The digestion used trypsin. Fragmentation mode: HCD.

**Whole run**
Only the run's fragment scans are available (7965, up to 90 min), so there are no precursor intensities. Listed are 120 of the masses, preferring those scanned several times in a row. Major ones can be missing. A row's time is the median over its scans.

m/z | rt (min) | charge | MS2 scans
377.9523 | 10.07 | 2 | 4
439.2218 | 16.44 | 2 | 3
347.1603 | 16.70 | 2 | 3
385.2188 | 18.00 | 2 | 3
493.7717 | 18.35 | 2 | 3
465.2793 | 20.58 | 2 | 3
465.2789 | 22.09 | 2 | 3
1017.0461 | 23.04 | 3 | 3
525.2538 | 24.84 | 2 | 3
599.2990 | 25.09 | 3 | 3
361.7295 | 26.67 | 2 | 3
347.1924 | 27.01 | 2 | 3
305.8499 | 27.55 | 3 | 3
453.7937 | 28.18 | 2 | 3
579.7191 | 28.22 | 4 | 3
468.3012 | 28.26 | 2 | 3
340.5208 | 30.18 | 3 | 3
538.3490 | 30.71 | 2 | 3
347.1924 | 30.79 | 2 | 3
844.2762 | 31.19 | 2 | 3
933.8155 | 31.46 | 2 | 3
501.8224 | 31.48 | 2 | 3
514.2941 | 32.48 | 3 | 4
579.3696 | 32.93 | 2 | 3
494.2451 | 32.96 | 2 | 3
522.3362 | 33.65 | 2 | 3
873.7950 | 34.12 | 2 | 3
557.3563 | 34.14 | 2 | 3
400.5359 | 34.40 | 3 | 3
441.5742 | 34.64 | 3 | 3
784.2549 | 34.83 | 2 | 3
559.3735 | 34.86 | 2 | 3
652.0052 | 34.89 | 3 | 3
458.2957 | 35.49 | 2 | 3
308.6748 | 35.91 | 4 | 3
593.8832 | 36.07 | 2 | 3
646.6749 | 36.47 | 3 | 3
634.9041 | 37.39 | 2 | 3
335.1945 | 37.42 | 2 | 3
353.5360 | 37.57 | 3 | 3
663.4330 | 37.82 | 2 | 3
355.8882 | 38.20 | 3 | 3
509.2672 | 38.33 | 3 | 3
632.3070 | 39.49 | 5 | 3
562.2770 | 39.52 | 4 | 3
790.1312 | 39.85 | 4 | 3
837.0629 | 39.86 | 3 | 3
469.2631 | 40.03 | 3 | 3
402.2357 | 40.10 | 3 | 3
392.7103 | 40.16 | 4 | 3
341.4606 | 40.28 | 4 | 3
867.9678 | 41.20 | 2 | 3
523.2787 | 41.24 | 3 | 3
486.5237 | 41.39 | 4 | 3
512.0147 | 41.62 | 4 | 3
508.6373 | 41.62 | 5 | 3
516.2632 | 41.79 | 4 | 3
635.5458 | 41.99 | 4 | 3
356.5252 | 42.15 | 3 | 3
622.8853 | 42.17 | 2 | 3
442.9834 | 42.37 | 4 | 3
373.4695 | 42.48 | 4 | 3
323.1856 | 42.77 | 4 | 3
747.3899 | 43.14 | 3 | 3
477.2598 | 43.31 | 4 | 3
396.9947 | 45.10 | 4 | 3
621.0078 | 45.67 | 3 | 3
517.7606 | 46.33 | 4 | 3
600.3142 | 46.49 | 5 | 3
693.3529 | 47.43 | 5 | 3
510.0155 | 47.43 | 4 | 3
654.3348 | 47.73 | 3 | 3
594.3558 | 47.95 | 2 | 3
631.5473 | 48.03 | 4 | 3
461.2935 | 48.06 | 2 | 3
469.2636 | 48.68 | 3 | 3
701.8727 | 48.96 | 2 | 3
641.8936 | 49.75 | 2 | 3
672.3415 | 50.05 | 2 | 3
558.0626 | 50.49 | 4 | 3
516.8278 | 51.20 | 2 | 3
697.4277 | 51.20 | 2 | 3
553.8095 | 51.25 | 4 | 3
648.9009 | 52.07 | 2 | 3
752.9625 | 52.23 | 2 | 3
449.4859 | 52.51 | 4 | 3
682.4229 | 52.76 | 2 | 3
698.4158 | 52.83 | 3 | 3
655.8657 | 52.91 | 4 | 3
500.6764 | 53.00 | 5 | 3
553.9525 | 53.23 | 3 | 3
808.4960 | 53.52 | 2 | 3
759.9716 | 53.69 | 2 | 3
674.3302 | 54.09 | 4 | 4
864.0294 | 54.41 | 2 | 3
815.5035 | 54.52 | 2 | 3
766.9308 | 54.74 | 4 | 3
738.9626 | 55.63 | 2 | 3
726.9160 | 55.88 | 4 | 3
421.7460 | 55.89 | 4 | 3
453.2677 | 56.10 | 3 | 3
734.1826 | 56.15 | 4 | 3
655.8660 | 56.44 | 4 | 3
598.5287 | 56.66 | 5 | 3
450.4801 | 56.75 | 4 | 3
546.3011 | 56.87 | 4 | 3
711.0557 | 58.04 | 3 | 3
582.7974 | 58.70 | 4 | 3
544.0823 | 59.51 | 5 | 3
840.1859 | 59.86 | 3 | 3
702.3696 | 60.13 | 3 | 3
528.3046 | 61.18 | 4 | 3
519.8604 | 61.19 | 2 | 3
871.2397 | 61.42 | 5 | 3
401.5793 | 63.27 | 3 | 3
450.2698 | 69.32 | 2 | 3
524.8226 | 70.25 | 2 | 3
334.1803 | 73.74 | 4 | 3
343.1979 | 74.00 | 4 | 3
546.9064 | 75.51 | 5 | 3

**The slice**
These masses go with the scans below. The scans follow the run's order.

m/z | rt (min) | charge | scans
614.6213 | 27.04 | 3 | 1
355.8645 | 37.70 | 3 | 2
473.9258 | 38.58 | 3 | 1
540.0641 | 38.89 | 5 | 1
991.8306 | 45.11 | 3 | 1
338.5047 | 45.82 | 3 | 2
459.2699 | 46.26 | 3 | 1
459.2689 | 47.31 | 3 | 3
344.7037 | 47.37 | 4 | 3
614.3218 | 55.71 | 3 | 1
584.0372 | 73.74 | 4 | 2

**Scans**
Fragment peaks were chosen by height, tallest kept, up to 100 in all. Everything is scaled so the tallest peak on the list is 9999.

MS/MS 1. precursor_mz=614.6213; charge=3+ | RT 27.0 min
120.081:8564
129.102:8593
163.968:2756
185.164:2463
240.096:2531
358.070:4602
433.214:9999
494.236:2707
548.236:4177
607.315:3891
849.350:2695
Fragment annotation: 433.214 [y_4]; 120.081 [immonium F]; 548.236 [y_5]; 607.315 [b_6]; 849.350 [y_8-NH3]
Proposed peptide: IDLHGAPGSQNGFDNSGR (low)

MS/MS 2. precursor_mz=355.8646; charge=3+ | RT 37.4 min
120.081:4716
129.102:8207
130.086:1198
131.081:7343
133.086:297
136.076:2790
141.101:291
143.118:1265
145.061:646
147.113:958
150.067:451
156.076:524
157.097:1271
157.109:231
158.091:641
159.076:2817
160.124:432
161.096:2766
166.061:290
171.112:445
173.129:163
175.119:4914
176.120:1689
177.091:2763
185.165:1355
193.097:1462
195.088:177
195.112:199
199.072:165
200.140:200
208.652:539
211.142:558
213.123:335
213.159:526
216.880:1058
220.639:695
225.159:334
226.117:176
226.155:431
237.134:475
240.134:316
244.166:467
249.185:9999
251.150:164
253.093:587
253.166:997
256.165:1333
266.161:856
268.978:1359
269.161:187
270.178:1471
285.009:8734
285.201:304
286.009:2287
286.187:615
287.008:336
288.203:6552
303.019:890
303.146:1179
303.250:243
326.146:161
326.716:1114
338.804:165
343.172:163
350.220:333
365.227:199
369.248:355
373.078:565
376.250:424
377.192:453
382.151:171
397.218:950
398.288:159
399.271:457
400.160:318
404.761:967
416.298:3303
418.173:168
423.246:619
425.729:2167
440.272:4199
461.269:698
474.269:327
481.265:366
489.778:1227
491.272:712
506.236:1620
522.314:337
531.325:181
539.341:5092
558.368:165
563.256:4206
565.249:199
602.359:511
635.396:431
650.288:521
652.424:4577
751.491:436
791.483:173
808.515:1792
Fragment annotation: 129.102 [y_1-H2O]; 416.298 [y_3]; 136.076 [immonium Y]; 489.778 [y_8²⁺]; 130.086 [y_1-NH3]; 147.113 [y_1]; 266.161 [y_4²⁺]; 461.269 [y_7²⁺]; 145.061 [b_2]; 286.187 [y_2-NH3]; 208.652 [y_3²⁺]; 650.288 [b_6]; 602.359 [y_5]; 399.271 [y_3-NH3]; 481.265 [y_8-NH3²⁺]; 285.201 [y_2-H2O]; 200.140 [y_3-NH3²⁺]; 531.325 [y_4]; 398.288 [y_3-H2O]
Proposed peptide: SGYRADLRK (high)
Apparently also in the isolation window: SAVGVIVHKR [z=3] - 159.076 [b_2]; 175.119 [y_1]; 440.272 [y_3]; 539.341 [y_4]; 652.424 [y_5]; 751.491 [y_6]; 808.515 [y_7]

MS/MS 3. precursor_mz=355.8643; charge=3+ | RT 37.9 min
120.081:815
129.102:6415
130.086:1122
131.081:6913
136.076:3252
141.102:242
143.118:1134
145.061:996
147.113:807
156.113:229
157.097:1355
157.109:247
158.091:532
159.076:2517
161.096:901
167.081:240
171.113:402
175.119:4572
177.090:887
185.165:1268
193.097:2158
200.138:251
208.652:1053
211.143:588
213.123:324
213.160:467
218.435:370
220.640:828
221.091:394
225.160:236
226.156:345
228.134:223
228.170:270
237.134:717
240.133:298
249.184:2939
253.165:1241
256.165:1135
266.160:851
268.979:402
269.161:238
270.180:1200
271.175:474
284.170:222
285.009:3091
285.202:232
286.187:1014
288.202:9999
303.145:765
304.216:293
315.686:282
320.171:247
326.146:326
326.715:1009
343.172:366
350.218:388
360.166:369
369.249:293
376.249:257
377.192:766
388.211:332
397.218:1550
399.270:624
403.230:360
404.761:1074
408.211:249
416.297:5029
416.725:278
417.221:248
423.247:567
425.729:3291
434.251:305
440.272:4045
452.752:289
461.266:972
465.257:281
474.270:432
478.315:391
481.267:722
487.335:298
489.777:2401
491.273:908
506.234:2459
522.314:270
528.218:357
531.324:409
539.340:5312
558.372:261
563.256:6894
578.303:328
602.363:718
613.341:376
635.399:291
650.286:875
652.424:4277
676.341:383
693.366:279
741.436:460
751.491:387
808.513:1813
The same precursor as scan 2. The peaks in common include that scan's b_6, y_1, y_3, y_3²⁺, y_4, y_5, y_7²⁺ and y_8²⁺.
Fragment annotation: 129.102 [y_1-H2O]; 416.297 [y_3]; 136.076 [immonium Y]; 489.777 [y_8²⁺]; 130.086 [y_1-NH3]; 208.652 [y_3²⁺]; 286.187 [y_2-NH3]; 145.061 [b_2]; 461.266 [y_7²⁺]; 650.286 [b_6]; 147.113 [y_1]; 481.267 [y_8-NH3²⁺]; 602.363 [y_5]; 399.270 [y_3-NH3]; 741.436 [y_6-NH3]; 531.324 [y_4]; 452.752 [y_7-NH3²⁺]; 200.138 [y_3-NH3²⁺]; 285.202 [y_2-H2O]
Proposed peptide: SGYRADLRK (very high)
Apparently also in the isolation window: SAVGVIVHKR [z=3] - 159.076 [b_2]; 175.119 [y_1]; 440.272 [y_3]; 539.340 [y_4]; 652.424 [y_5]; 751.491 [y_6]; 808.513 [y_7]

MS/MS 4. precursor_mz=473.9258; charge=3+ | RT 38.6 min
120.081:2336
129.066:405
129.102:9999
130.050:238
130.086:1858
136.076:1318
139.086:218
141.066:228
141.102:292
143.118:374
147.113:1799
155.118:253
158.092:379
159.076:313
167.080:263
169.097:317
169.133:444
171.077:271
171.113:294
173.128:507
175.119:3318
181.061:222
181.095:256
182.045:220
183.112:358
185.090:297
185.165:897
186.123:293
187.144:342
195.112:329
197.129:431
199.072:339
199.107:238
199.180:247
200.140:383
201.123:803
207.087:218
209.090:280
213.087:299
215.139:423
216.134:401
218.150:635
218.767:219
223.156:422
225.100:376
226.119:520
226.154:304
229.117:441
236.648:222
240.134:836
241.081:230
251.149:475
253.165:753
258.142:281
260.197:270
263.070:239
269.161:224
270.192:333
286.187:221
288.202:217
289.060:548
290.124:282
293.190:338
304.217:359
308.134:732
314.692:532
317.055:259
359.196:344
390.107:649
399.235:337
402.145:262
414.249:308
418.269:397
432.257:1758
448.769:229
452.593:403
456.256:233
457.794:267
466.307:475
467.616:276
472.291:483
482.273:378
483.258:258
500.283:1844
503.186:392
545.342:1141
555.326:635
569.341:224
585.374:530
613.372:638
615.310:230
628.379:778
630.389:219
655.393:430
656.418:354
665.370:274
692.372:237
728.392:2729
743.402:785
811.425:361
Fragment annotation: 175.119 [y_1]; 728.392 [b_6]; 500.283 [b_4]; 432.257 [y_3]; 545.342 [y_4]; 743.402 [y_6-CH4SO]; 628.379 [y_5-CH4SO]; 253.165 [b_2-NH3]; 613.372 [b_5]; 585.374 [a_5]; 472.291 [a_4]; 452.593 [parent-CH4SO³⁺]; 158.092 [y_1-NH3]; 482.273 [b_4-H2O]; 399.235 [b_3]; 270.192 [b_2]; 414.249 [y_3-H2O]; 483.258 [b_4-NH3]; 692.372 [y_5]; 286.187 [y_2-NH3]
Proposed peptide: LRETLDM(ox)LEKR (very high)

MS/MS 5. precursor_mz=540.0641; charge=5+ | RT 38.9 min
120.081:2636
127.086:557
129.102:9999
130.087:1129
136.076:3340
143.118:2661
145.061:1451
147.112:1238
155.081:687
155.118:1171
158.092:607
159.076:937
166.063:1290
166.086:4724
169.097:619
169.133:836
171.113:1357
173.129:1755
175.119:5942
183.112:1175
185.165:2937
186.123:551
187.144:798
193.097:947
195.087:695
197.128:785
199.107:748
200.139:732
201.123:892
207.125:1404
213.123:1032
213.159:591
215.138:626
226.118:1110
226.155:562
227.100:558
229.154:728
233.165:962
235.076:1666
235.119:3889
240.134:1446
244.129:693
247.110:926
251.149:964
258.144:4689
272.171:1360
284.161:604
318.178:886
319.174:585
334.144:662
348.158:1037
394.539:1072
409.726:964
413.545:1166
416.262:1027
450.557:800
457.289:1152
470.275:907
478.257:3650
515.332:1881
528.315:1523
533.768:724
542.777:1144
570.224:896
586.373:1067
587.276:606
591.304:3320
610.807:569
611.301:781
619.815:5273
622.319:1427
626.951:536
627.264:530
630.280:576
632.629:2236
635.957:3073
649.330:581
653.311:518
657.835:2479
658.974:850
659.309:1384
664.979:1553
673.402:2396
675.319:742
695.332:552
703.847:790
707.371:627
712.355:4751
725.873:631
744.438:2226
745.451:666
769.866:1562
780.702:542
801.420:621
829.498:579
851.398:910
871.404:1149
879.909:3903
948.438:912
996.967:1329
Fragment annotation: 175.119 [y_1]; 619.815 [y_11²⁺]; 712.355 [y_13²⁺]; 258.144 [b_3]; 879.909 [y_16²⁺]; 478.257 [y_8²⁺]; 136.076 [immonium Y]; 591.304 [y_10²⁺]; 632.629 [y_17³⁺]; 769.866 [y_14²⁺]; 664.979 [y_18³⁺]; 145.061 [b_2]; 240.134 [b_3-H2O]; 996.967 [y_18²⁺]; 413.545 [y_11³⁺]; 542.777 [y_9²⁺]; 394.539 [y_10³⁺]; 348.158 [int. M(ox)SL]; 409.726 [y_7²⁺]; 948.438 [y_17²⁺]; 851.398 [y_15²⁺]; 470.275 [int. ARIE]; 703.847 [y_13-NH3²⁺]; 611.301 [y_11-NH3²⁺]; 533.768 [y_9-H2O²⁺]; 334.144 [int. VM(ox)S]; 801.420 [b_8]; 158.092 [y_1-NH3]; 319.174 [y_8³⁺]; 610.807 [y_11-H2O²⁺]; 780.702 [y_21³⁺]; 626.951 [b_18³⁺]
Proposed peptide: SGLVM(ox)SLPHGYDGQGPEHSSARIER (very high)

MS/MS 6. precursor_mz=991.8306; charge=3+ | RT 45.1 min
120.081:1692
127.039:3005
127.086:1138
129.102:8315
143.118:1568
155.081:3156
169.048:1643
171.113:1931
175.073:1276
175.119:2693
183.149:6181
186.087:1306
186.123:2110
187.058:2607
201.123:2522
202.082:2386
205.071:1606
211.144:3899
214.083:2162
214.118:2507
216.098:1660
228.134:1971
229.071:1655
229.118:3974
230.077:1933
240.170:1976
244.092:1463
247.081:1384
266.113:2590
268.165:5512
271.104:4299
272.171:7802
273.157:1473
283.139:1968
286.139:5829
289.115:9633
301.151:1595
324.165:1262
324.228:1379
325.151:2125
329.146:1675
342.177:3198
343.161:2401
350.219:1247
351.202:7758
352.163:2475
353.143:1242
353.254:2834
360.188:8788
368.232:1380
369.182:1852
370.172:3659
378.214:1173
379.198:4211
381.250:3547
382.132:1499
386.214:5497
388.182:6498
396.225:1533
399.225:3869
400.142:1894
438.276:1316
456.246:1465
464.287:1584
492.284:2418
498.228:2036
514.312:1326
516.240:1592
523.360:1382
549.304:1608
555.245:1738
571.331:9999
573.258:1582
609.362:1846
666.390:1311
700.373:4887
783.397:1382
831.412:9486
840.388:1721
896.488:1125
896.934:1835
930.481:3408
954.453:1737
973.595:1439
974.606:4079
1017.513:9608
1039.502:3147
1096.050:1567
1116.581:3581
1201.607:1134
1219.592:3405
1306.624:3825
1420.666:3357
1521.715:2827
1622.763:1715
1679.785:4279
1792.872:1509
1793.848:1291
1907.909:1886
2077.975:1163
Fragment annotation: 571.331 [y_5]; 289.115 [b_4]; 1017.513 [y_9]; 831.412 [y_7]; 360.188 [a_5]; 272.171 [y_2]; 388.182 [b_5]; 183.149 [int. PI-CO]; 286.139 [int. GID]; 268.165 [int. GPI]; 386.214 [y_3]; 700.373 [y_6]; 271.104 [b_4-H2O]; 1679.785 [y_16]; 229.118 [int. ID]; 211.144 [int. PI]; 399.225 [int. IGID]; 1306.624 [y_12]; 370.172 [b_5-H2O]; 1116.581 [y_10]; 381.250 [int. GPII]; 930.481 [y_8]; 1219.592 [y_11]; 1420.666 [y_13]; 342.177 [y_6-NH3²⁺]; 155.081 [int. GP]; 1039.502 [y_20²⁺]; 1521.715 [y_14]; 175.119 [y_1]; 201.123 [int. ID-CO]; 214.118 [int. GGV]; 202.082 [int. NS]; 214.083 [b_3-H2O]; 186.123 [int. GK]; 498.228 [b_6-H2O]; 228.134 [int. VQ]; 283.139 [int. QGP]; 171.113 [int. IG]; 1907.909 [y_18]; 609.362 [int. PIIGID]; 896.934 [y_17²⁺]; 954.453 [y_18²⁺]; 840.388 [y_16²⁺]; 1622.763 [y_15]; 216.098 [int. TN]; 301.151 [int. SGGV]; 516.240 [b_6]; 573.258 [b_7]; 143.118 [int. IG-CO]; 1096.050 [y_21²⁺]; 396.225 [int. QGPI]; 1792.872 [y_17]; 783.397 [b_9]; 324.228 [int. PII]; 514.312 [y_4]; 186.087 [int. QG]; 175.073 [b_2]; 127.086 [int. GP-CO]; 896.488 [b_10]
Proposed peptide: SSGGVQGPIIGIDLGTTNSCVSVMEGKNPR (high)

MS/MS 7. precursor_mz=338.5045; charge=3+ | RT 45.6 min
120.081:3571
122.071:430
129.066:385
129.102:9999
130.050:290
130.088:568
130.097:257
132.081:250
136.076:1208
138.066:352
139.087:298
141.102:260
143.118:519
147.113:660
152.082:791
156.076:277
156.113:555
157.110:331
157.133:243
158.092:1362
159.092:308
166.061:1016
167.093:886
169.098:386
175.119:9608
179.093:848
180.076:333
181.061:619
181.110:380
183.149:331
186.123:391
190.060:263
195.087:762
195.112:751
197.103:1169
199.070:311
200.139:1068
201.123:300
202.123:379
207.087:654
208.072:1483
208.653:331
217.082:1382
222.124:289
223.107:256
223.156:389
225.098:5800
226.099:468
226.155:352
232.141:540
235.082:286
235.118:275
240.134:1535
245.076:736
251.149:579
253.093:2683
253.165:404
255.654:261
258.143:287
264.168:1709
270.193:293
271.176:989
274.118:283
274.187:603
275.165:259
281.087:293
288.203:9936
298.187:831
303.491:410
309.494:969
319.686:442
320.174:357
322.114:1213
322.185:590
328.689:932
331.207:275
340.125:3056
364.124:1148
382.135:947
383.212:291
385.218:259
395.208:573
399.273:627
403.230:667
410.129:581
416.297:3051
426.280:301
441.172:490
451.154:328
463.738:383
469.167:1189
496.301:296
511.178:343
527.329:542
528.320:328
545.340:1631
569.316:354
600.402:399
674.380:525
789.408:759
Fragment annotation: 288.203 [y_2]; 175.119 [y_1]; 225.098 [b_2]; 340.125 [b_3]; 416.297 [y_3]; 253.093 [int. HD]; 264.168 [y_4-H2O²⁺]; 545.340 [y_4]; 240.134 [int. EK-H2O]; 217.082 [int. DE-CO]; 158.092 [y_1-NH3]; 322.114 [b_3-H2O]; 469.167 [b_4]; 197.103 [a_2]; 364.124 [int. HDE-H2O]; 200.139 [y_3-NH3²⁺]; 271.176 [y_2-NH3]; 309.494 [y_7³⁺]; 382.135 [int. HDE]; 328.689 [y_5-H2O²⁺]; 789.408 [y_6]; 245.076 [int. DE]; 207.087 [b_2-H2O]; 399.273 [y_3-NH3]; 395.208 [y_6²⁺]; 527.329 [y_4-H2O]; 674.380 [y_5]; 441.172 [a_4]; 226.099 [b_2 M+1]; 463.738 [y_7²⁺]; 511.178 [int. HDEE]; 208.653 [y_3²⁺]; 157.110 [y_1-H2O]; 451.154 [b_4-H2O]; 270.193 [y_2-H2O]; 258.143 [int. EK]
Proposed peptide: SHDEEKIR (very high)

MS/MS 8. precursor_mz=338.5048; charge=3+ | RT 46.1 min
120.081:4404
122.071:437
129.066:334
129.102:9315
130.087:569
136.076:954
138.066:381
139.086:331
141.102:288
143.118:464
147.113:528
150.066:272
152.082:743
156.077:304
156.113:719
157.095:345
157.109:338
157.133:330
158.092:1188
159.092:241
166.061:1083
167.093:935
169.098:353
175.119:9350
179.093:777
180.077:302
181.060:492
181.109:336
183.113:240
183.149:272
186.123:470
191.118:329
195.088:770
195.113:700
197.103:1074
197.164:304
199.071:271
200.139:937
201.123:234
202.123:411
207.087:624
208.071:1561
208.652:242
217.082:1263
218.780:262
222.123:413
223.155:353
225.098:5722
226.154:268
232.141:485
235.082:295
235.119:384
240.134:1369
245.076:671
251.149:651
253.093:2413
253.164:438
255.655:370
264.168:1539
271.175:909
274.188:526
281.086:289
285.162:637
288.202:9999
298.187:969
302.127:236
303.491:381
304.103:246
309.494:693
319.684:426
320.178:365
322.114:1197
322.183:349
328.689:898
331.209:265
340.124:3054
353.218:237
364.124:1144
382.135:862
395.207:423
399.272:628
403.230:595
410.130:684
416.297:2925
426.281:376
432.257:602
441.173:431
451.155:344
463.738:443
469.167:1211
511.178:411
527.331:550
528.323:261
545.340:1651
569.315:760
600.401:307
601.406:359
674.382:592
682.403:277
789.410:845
The same precursor as scan 7. The peaks in common include scan 7's y_3, y_3²⁺, y_4, y_5, y_6, y_6²⁺, y_7²⁺ and y_7³⁺.
Fragment annotation: 288.202 [y_2]; 175.119 [y_1]; 225.098 [b_2]; 340.124 [b_3]; 416.297 [y_3]; 253.093 [int. HD]; 545.340 [y_4]; 264.168 [y_4-H2O²⁺]; 217.082 [int. DE-CO]; 469.167 [b_4]; 322.114 [b_3-H2O]; 158.092 [y_1-NH3]; 364.124 [int. HDE-H2O]; 197.103 [a_2]; 200.139 [y_3-NH3²⁺]; 271.175 [y_2-NH3]; 328.689 [y_5-H2O²⁺]; 382.135 [int. HDE]; 789.410 [y_6]; 309.494 [y_7³⁺]; 245.076 [int. DE]; 399.272 [y_3-NH3]; 207.087 [b_2-H2O]; 674.382 [y_5]; 527.331 [y_4-H2O]; 463.738 [y_7²⁺]; 441.173 [a_4]; 395.207 [y_6²⁺]; 511.178 [int. HDEE]; 451.155 [b_4-H2O]; 157.109 [y_1-H2O]; 208.652 [y_3²⁺]
Proposed peptide: SHDEEKIR (very high)

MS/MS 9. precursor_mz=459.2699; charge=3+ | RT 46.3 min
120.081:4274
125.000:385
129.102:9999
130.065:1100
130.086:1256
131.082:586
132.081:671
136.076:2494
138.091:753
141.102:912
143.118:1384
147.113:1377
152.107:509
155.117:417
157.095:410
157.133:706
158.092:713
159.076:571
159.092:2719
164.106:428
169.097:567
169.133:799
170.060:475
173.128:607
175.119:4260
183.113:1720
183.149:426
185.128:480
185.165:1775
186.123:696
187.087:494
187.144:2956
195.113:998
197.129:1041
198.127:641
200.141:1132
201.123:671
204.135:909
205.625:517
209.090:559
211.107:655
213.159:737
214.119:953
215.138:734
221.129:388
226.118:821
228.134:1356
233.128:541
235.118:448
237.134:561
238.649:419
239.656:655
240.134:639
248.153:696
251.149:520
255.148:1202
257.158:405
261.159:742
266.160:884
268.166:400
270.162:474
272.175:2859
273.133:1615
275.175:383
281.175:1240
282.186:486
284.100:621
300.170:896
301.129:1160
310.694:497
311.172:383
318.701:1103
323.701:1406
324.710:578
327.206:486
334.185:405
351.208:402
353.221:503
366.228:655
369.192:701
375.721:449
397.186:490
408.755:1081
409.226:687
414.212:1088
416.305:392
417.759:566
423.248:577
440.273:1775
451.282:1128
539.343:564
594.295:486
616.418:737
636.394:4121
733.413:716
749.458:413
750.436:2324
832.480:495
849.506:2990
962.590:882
Fragment annotation: 175.119 [y_1]; 636.394 [y_5]; 849.506 [y_7]; 159.092 [immonium W]; 750.436 [y_6]; 440.273 [y_3]; 228.134 [b_2]; 200.141 [a_2]; 318.701 [y_5²⁺]; 414.212 [b_3]; 962.590 [y_8]; 733.413 [y_6-NH3]; 158.092 [y_1-NH3]; 211.107 [b_2-NH3]; 423.248 [y_3-NH3]; 539.343 [y_4]; 832.480 [y_7-NH3]; 397.186 [b_3-NH3]; 375.721 [y_6²⁺]; 334.185 [int. PVH]; 311.172 [int. VNP]
Proposed peptide: INWIVNPVHKR (very high)

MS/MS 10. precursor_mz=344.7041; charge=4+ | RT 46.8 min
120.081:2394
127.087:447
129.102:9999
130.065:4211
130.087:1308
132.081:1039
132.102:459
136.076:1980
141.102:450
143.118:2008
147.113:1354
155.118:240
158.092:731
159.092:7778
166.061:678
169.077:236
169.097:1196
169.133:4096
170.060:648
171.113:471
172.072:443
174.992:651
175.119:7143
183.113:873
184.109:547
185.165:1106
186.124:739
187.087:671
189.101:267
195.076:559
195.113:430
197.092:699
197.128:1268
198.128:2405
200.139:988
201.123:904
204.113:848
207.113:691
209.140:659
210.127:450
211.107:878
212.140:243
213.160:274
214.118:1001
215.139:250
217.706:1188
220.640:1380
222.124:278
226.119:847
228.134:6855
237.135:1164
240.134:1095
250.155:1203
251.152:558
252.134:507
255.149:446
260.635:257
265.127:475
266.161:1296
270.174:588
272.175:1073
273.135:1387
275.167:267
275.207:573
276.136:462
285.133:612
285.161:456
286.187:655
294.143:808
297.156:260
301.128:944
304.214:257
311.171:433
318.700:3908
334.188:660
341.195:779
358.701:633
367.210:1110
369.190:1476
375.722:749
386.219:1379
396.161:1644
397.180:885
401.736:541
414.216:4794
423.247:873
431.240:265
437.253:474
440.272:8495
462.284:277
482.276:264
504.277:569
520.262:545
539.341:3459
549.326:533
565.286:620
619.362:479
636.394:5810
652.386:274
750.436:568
Same neutral mass as scan 9, at another charge. Shared peaks include that scan's b_3, y_1, y_3, y_4, y_5, y_5²⁺, y_6 and y_6²⁺.
Fragment annotation: 440.272 [y_3]; 159.092 [immonium W]; 175.119 [y_1]; 228.134 [b_2]; 636.394 [y_5]; 414.216 [b_3]; 169.133 [int. PV-CO]; 318.700 [y_5²⁺]; 539.341 [y_4]; 273.135 [int. NW-CO]; 220.640 [y_3²⁺]; 386.219 [a_3]; 266.161 [int. HK]; 197.128 [int. PV]; 237.135 [int. VH]; 367.210 [y_6-NH3²⁺]; 185.165 [int. IV-CO]; 214.118 [int. VN]; 200.139 [a_2]; 301.128 [int. NW]; 211.107 [b_2-NH3]; 423.247 [y_3-NH3]; 375.722 [y_6²⁺]; 186.124 [int. VN-CO]; 158.092 [y_1-NH3]; 334.188 [int. PVH]; 209.140 [int. VH-CO]; 286.187 [y_2-NH3]; 270.174 [y_4²⁺]; 750.436 [y_6]; 619.362 [y_5-NH3]; 311.171 [int. VNP]; 462.284 [int. PVHK]; 213.160 [int. IV]
Proposed peptide: INWIVNPVHKR (very high)

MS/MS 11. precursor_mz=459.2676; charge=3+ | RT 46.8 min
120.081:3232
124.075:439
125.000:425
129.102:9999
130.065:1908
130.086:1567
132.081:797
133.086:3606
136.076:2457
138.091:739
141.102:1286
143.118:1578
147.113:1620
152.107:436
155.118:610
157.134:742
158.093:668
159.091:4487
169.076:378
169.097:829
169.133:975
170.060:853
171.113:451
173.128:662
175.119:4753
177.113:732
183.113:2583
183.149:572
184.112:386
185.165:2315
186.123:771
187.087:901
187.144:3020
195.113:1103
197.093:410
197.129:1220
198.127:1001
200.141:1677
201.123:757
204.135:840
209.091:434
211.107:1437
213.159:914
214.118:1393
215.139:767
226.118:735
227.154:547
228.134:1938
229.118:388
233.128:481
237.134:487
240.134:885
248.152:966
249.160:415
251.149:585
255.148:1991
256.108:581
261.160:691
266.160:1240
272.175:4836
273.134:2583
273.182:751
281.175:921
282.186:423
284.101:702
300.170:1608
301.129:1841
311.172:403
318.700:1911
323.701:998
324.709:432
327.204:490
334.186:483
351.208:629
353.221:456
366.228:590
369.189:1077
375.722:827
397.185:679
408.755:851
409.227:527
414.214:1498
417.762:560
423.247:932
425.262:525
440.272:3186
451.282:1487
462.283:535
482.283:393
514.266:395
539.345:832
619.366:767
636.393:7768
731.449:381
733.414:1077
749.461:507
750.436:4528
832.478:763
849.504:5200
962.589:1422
Same neutral mass as scan 10, in a different charge state and at about the same time. Shared peaks include that scan's b_3, y_1, y_3, y_4, y_5, y_5²⁺, y_6 and y_6²⁺.
Fragment annotation: 636.393 [y_5]; 849.504 [y_7]; 175.119 [y_1]; 750.436 [y_6]; 159.091 [immonium W]; 440.272 [y_3]; 228.134 [b_2]; 318.700 [y_5²⁺]; 200.141 [a_2]; 414.214 [b_3]; 211.107 [b_2-NH3]; 962.589 [y_8]; 733.414 [y_6-NH3]; 423.247 [y_3-NH3]; 539.345 [y_4]; 375.722 [y_6²⁺]; 619.366 [y_5-NH3]; 832.478 [y_7-NH3]; 397.185 [b_3-NH3]; 158.093 [y_1-NH3]; 462.283 [int. PVHK]; 327.204 [int. IVN]; 334.186 [int. PVH]; 311.172 [int. VNP]
Proposed peptide: INWIVNPVHKR (very high)

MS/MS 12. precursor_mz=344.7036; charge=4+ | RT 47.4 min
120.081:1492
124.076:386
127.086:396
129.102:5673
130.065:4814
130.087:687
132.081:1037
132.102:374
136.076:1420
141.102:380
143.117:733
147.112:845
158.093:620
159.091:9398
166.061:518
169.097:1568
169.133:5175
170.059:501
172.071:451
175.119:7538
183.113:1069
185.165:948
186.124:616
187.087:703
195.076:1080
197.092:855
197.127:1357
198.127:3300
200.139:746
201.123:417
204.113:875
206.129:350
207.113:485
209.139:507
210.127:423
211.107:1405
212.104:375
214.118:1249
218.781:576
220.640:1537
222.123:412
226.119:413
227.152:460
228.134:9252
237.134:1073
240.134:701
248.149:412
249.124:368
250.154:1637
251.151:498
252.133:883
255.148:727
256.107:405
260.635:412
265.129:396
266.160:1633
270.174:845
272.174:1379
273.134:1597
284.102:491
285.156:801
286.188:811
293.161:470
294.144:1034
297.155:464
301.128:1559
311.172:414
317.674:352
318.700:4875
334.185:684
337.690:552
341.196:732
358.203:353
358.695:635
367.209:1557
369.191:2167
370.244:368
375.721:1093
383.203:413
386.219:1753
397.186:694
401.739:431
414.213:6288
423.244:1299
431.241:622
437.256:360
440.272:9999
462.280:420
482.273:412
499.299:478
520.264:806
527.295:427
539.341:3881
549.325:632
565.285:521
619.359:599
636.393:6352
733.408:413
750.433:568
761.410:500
The same precursor as scan 10. Recurring here: that scan's y_3, y_3²⁺, y_4, y_4²⁺, y_5, y_5²⁺, y_6 and y_6²⁺.
Fragment annotation: 440.272 [y_3]; 159.091 [immonium W]; 228.134 [b_2]; 175.119 [y_1]; 636.393 [y_5]; 414.213 [b_3]; 169.133 [int. PV-CO]; 318.700 [y_5²⁺]; 539.341 [y_4]; 386.219 [a_3]; 266.160 [int. HK]; 273.134 [int. NW-CO]; 301.128 [int. NW]; 367.209 [y_6-NH3²⁺]; 220.640 [y_3²⁺]; 211.107 [b_2-NH3]; 197.127 [int. PV]; 423.244 [y_3-NH3]; 214.118 [int. VN]; 375.721 [y_6²⁺]; 237.134 [int. VH]; 270.174 [y_4²⁺]; 286.188 [y_2-NH3]; 200.139 [a_2]; 397.186 [b_3-NH3]; 334.185 [int. PVH]; 158.093 [y_1-NH3]; 186.124 [int. VN-CO]; 750.433 [y_6]; 209.139 [int. VH-CO]; 499.299 [a_4]; 527.295 [b_4]; 462.280 [int. PVHK]; 311.172 [int. VNP]; 733.408 [y_6-NH3]; 212.104 [int. NP]
Proposed peptide: INWIVNPVHKR (very high)

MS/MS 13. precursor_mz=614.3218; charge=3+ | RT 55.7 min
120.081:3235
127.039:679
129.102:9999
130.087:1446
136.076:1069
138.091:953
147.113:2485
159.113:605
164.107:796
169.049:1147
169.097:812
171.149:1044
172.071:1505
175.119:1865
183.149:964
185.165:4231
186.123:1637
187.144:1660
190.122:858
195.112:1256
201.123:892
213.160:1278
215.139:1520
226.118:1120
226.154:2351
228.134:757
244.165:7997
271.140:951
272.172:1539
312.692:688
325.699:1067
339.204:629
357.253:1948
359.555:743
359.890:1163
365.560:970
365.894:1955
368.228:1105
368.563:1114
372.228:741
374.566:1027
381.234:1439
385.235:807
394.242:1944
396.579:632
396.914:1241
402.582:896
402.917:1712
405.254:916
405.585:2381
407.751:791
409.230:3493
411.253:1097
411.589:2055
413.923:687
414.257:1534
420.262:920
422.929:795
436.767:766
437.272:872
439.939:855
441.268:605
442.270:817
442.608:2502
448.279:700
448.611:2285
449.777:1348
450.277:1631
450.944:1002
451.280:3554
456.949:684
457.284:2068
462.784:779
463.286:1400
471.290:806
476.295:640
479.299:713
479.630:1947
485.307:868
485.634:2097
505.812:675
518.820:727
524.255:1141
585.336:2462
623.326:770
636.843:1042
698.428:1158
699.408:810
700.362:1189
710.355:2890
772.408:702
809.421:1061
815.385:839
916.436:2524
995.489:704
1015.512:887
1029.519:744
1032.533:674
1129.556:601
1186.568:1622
Fragment annotation: 409.230 [y_3]; 120.081 [immonium F]; 710.355 [y_6]; 226.154 [b_4-H2O²⁺]; 175.119 [y_1]; 272.172 [y_2]; 524.255 [y_4]; 809.421 [y_7]; 1015.512 [b_9-NH3]; 699.408 [b_6]; 623.326 [y_5]; 995.489 [y_9]; 1032.533 [b_9]; 339.204 [b_3-NH3]
Proposed peptide: KLNLETFGEVSVDHPR (very high)

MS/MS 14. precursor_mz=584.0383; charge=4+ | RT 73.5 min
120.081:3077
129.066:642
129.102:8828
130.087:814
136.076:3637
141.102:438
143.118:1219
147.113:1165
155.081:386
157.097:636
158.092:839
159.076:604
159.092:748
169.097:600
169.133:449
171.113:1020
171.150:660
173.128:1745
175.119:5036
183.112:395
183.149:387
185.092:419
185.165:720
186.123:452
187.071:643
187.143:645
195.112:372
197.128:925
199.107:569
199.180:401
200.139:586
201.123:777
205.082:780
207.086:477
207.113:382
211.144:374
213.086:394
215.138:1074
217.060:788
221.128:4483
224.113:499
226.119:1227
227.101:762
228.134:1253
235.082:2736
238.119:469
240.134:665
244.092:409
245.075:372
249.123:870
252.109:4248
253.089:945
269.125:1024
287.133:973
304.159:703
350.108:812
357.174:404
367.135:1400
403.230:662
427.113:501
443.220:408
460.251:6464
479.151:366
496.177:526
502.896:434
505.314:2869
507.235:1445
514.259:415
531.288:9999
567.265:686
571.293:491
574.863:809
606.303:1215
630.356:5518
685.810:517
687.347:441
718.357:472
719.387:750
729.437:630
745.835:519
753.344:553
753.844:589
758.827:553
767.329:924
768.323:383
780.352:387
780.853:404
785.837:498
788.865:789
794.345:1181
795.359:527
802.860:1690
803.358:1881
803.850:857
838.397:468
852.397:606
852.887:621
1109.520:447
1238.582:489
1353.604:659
Fragment annotation: 531.288 [y_5]; 129.102 [int. GV-CO]; 460.251 [y_4]; 630.356 [y_6]; 175.119 [y_1]; 252.109 [b_2]; 136.076 [immonium Y]; 235.082 [b_2-NH3]; 803.358 [b_14²⁺ M+1]; 802.860 [b_14²⁺]; 367.135 [b_3]; 228.134 [int. VAG]; 143.118 [int. AV-CO]; 794.345 [b_14-NH3²⁺]; 171.113 [int. AV]; 287.133 [y_2-NH3]; 767.329 [b_13²⁺]; 158.092 [y_1-NH3]; 350.108 [b_3-NH3]; 304.159 [y_2]; 403.230 [y_3]; 1353.604 [b_12-NH3]; 187.071 [int. EG]; 129.066 [int. AG]; 157.097 [int. GV]; 729.437 [y_7]; 852.397 [b_15²⁺]; 159.076 [int. GT]; 758.827 [b_13-NH3²⁺]; 496.177 [b_4]; 685.810 [b_12²⁺]; 224.113 [a_2]; 514.259 [y_5-NH3]; 443.220 [y_4-NH3]; 357.174 [int. AGVE]; 245.075 [int. DE]; 479.151 [b_4-NH3]
Proposed peptide: NHDEGTKDRPYGYAVVAGVER (very high)

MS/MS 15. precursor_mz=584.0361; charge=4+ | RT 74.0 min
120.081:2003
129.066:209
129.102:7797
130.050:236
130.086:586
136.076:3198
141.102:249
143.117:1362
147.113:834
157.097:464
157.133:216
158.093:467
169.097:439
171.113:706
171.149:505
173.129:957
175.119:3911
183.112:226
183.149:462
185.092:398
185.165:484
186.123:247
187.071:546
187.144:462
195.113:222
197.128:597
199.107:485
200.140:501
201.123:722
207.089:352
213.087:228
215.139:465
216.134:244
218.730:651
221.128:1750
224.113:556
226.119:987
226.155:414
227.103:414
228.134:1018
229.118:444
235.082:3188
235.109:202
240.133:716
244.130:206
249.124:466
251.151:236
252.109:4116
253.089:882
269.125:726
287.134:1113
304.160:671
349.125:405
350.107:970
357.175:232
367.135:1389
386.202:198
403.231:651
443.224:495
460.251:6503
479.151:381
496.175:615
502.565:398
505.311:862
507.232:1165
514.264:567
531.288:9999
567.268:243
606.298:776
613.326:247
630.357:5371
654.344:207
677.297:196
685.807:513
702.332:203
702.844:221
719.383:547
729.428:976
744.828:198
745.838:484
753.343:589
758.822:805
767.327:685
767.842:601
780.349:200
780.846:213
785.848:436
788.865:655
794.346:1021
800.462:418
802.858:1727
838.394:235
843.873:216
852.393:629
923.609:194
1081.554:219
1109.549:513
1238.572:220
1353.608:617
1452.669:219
Same precursor as scan 14. The peaks in common include that scan's b_15²⁺, y_1, y_2, y_3, y_4, y_5, y_6 and y_7.
Fragment annotation: 531.288 [y_5]; 129.102 [int. GV-CO]; 460.251 [y_4]; 630.357 [y_6]; 252.109 [b_2]; 175.119 [y_1]; 136.076 [immonium Y]; 235.082 [b_2-NH3]; 802.858 [b_14²⁺]; 367.135 [b_3]; 143.117 [int. AV-CO]; 287.134 [y_2-NH3]; 794.346 [b_14-NH3²⁺]; 228.134 [int. VAG]; 729.428 [y_7]; 350.107 [b_3-NH3]; 758.822 [b_13-NH3²⁺]; 201.123 [int. VE-CO]; 171.113 [int. AV]; 304.160 [y_2]; 403.231 [y_3]; 852.393 [b_15²⁺]; 496.175 [b_4]; 514.264 [y_5-NH3]; 224.113 [a_2]; 187.071 [int. EG]; 685.807 [b_12²⁺]; 443.224 [y_4-NH3]; 158.093 [y_1-NH3]; 157.097 [int. GV]; 229.118 [int. VE]; 800.462 [y_8]; 349.125 [b_3-H2O]; 479.151 [b_4-NH3]; 613.326 [y_17³⁺]; 216.134 [int. KD-CO]; 357.175 [int. AGVE]; 843.873 [b_15-NH3²⁺]; 129.066 [int. AG]; 244.130 [int. KD]; 235.109 [int. YA]; 386.202 [y_3-NH3]; 677.297 [b_12-NH3²⁺]
Proposed peptide: NHDEGTKDRPYGYAVVAGVER (very high)

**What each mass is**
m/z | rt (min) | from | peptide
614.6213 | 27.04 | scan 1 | IDLHGAPGSQNGFDNSGR (uncertain)
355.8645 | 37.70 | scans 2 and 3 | SGYRADLRK
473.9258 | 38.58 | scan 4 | LRETLDM(ox)LEKR
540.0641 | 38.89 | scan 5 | SGLVM(ox)SLPHGYDGQGPEHSSARIER
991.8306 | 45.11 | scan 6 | SSGGVQGPIIGIDLGTTNSCVSVMEGKNPR
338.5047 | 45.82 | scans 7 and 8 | SHDEEKIR
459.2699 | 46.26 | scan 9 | INWIVNPVHKR
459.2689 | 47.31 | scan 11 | INWIVNPVHKR
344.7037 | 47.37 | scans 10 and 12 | INWIVNPVHKR
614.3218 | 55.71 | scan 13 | KLNLETFGEVSVDHPR
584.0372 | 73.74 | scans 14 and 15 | NHDEGTKDRPYGYAVVAGVER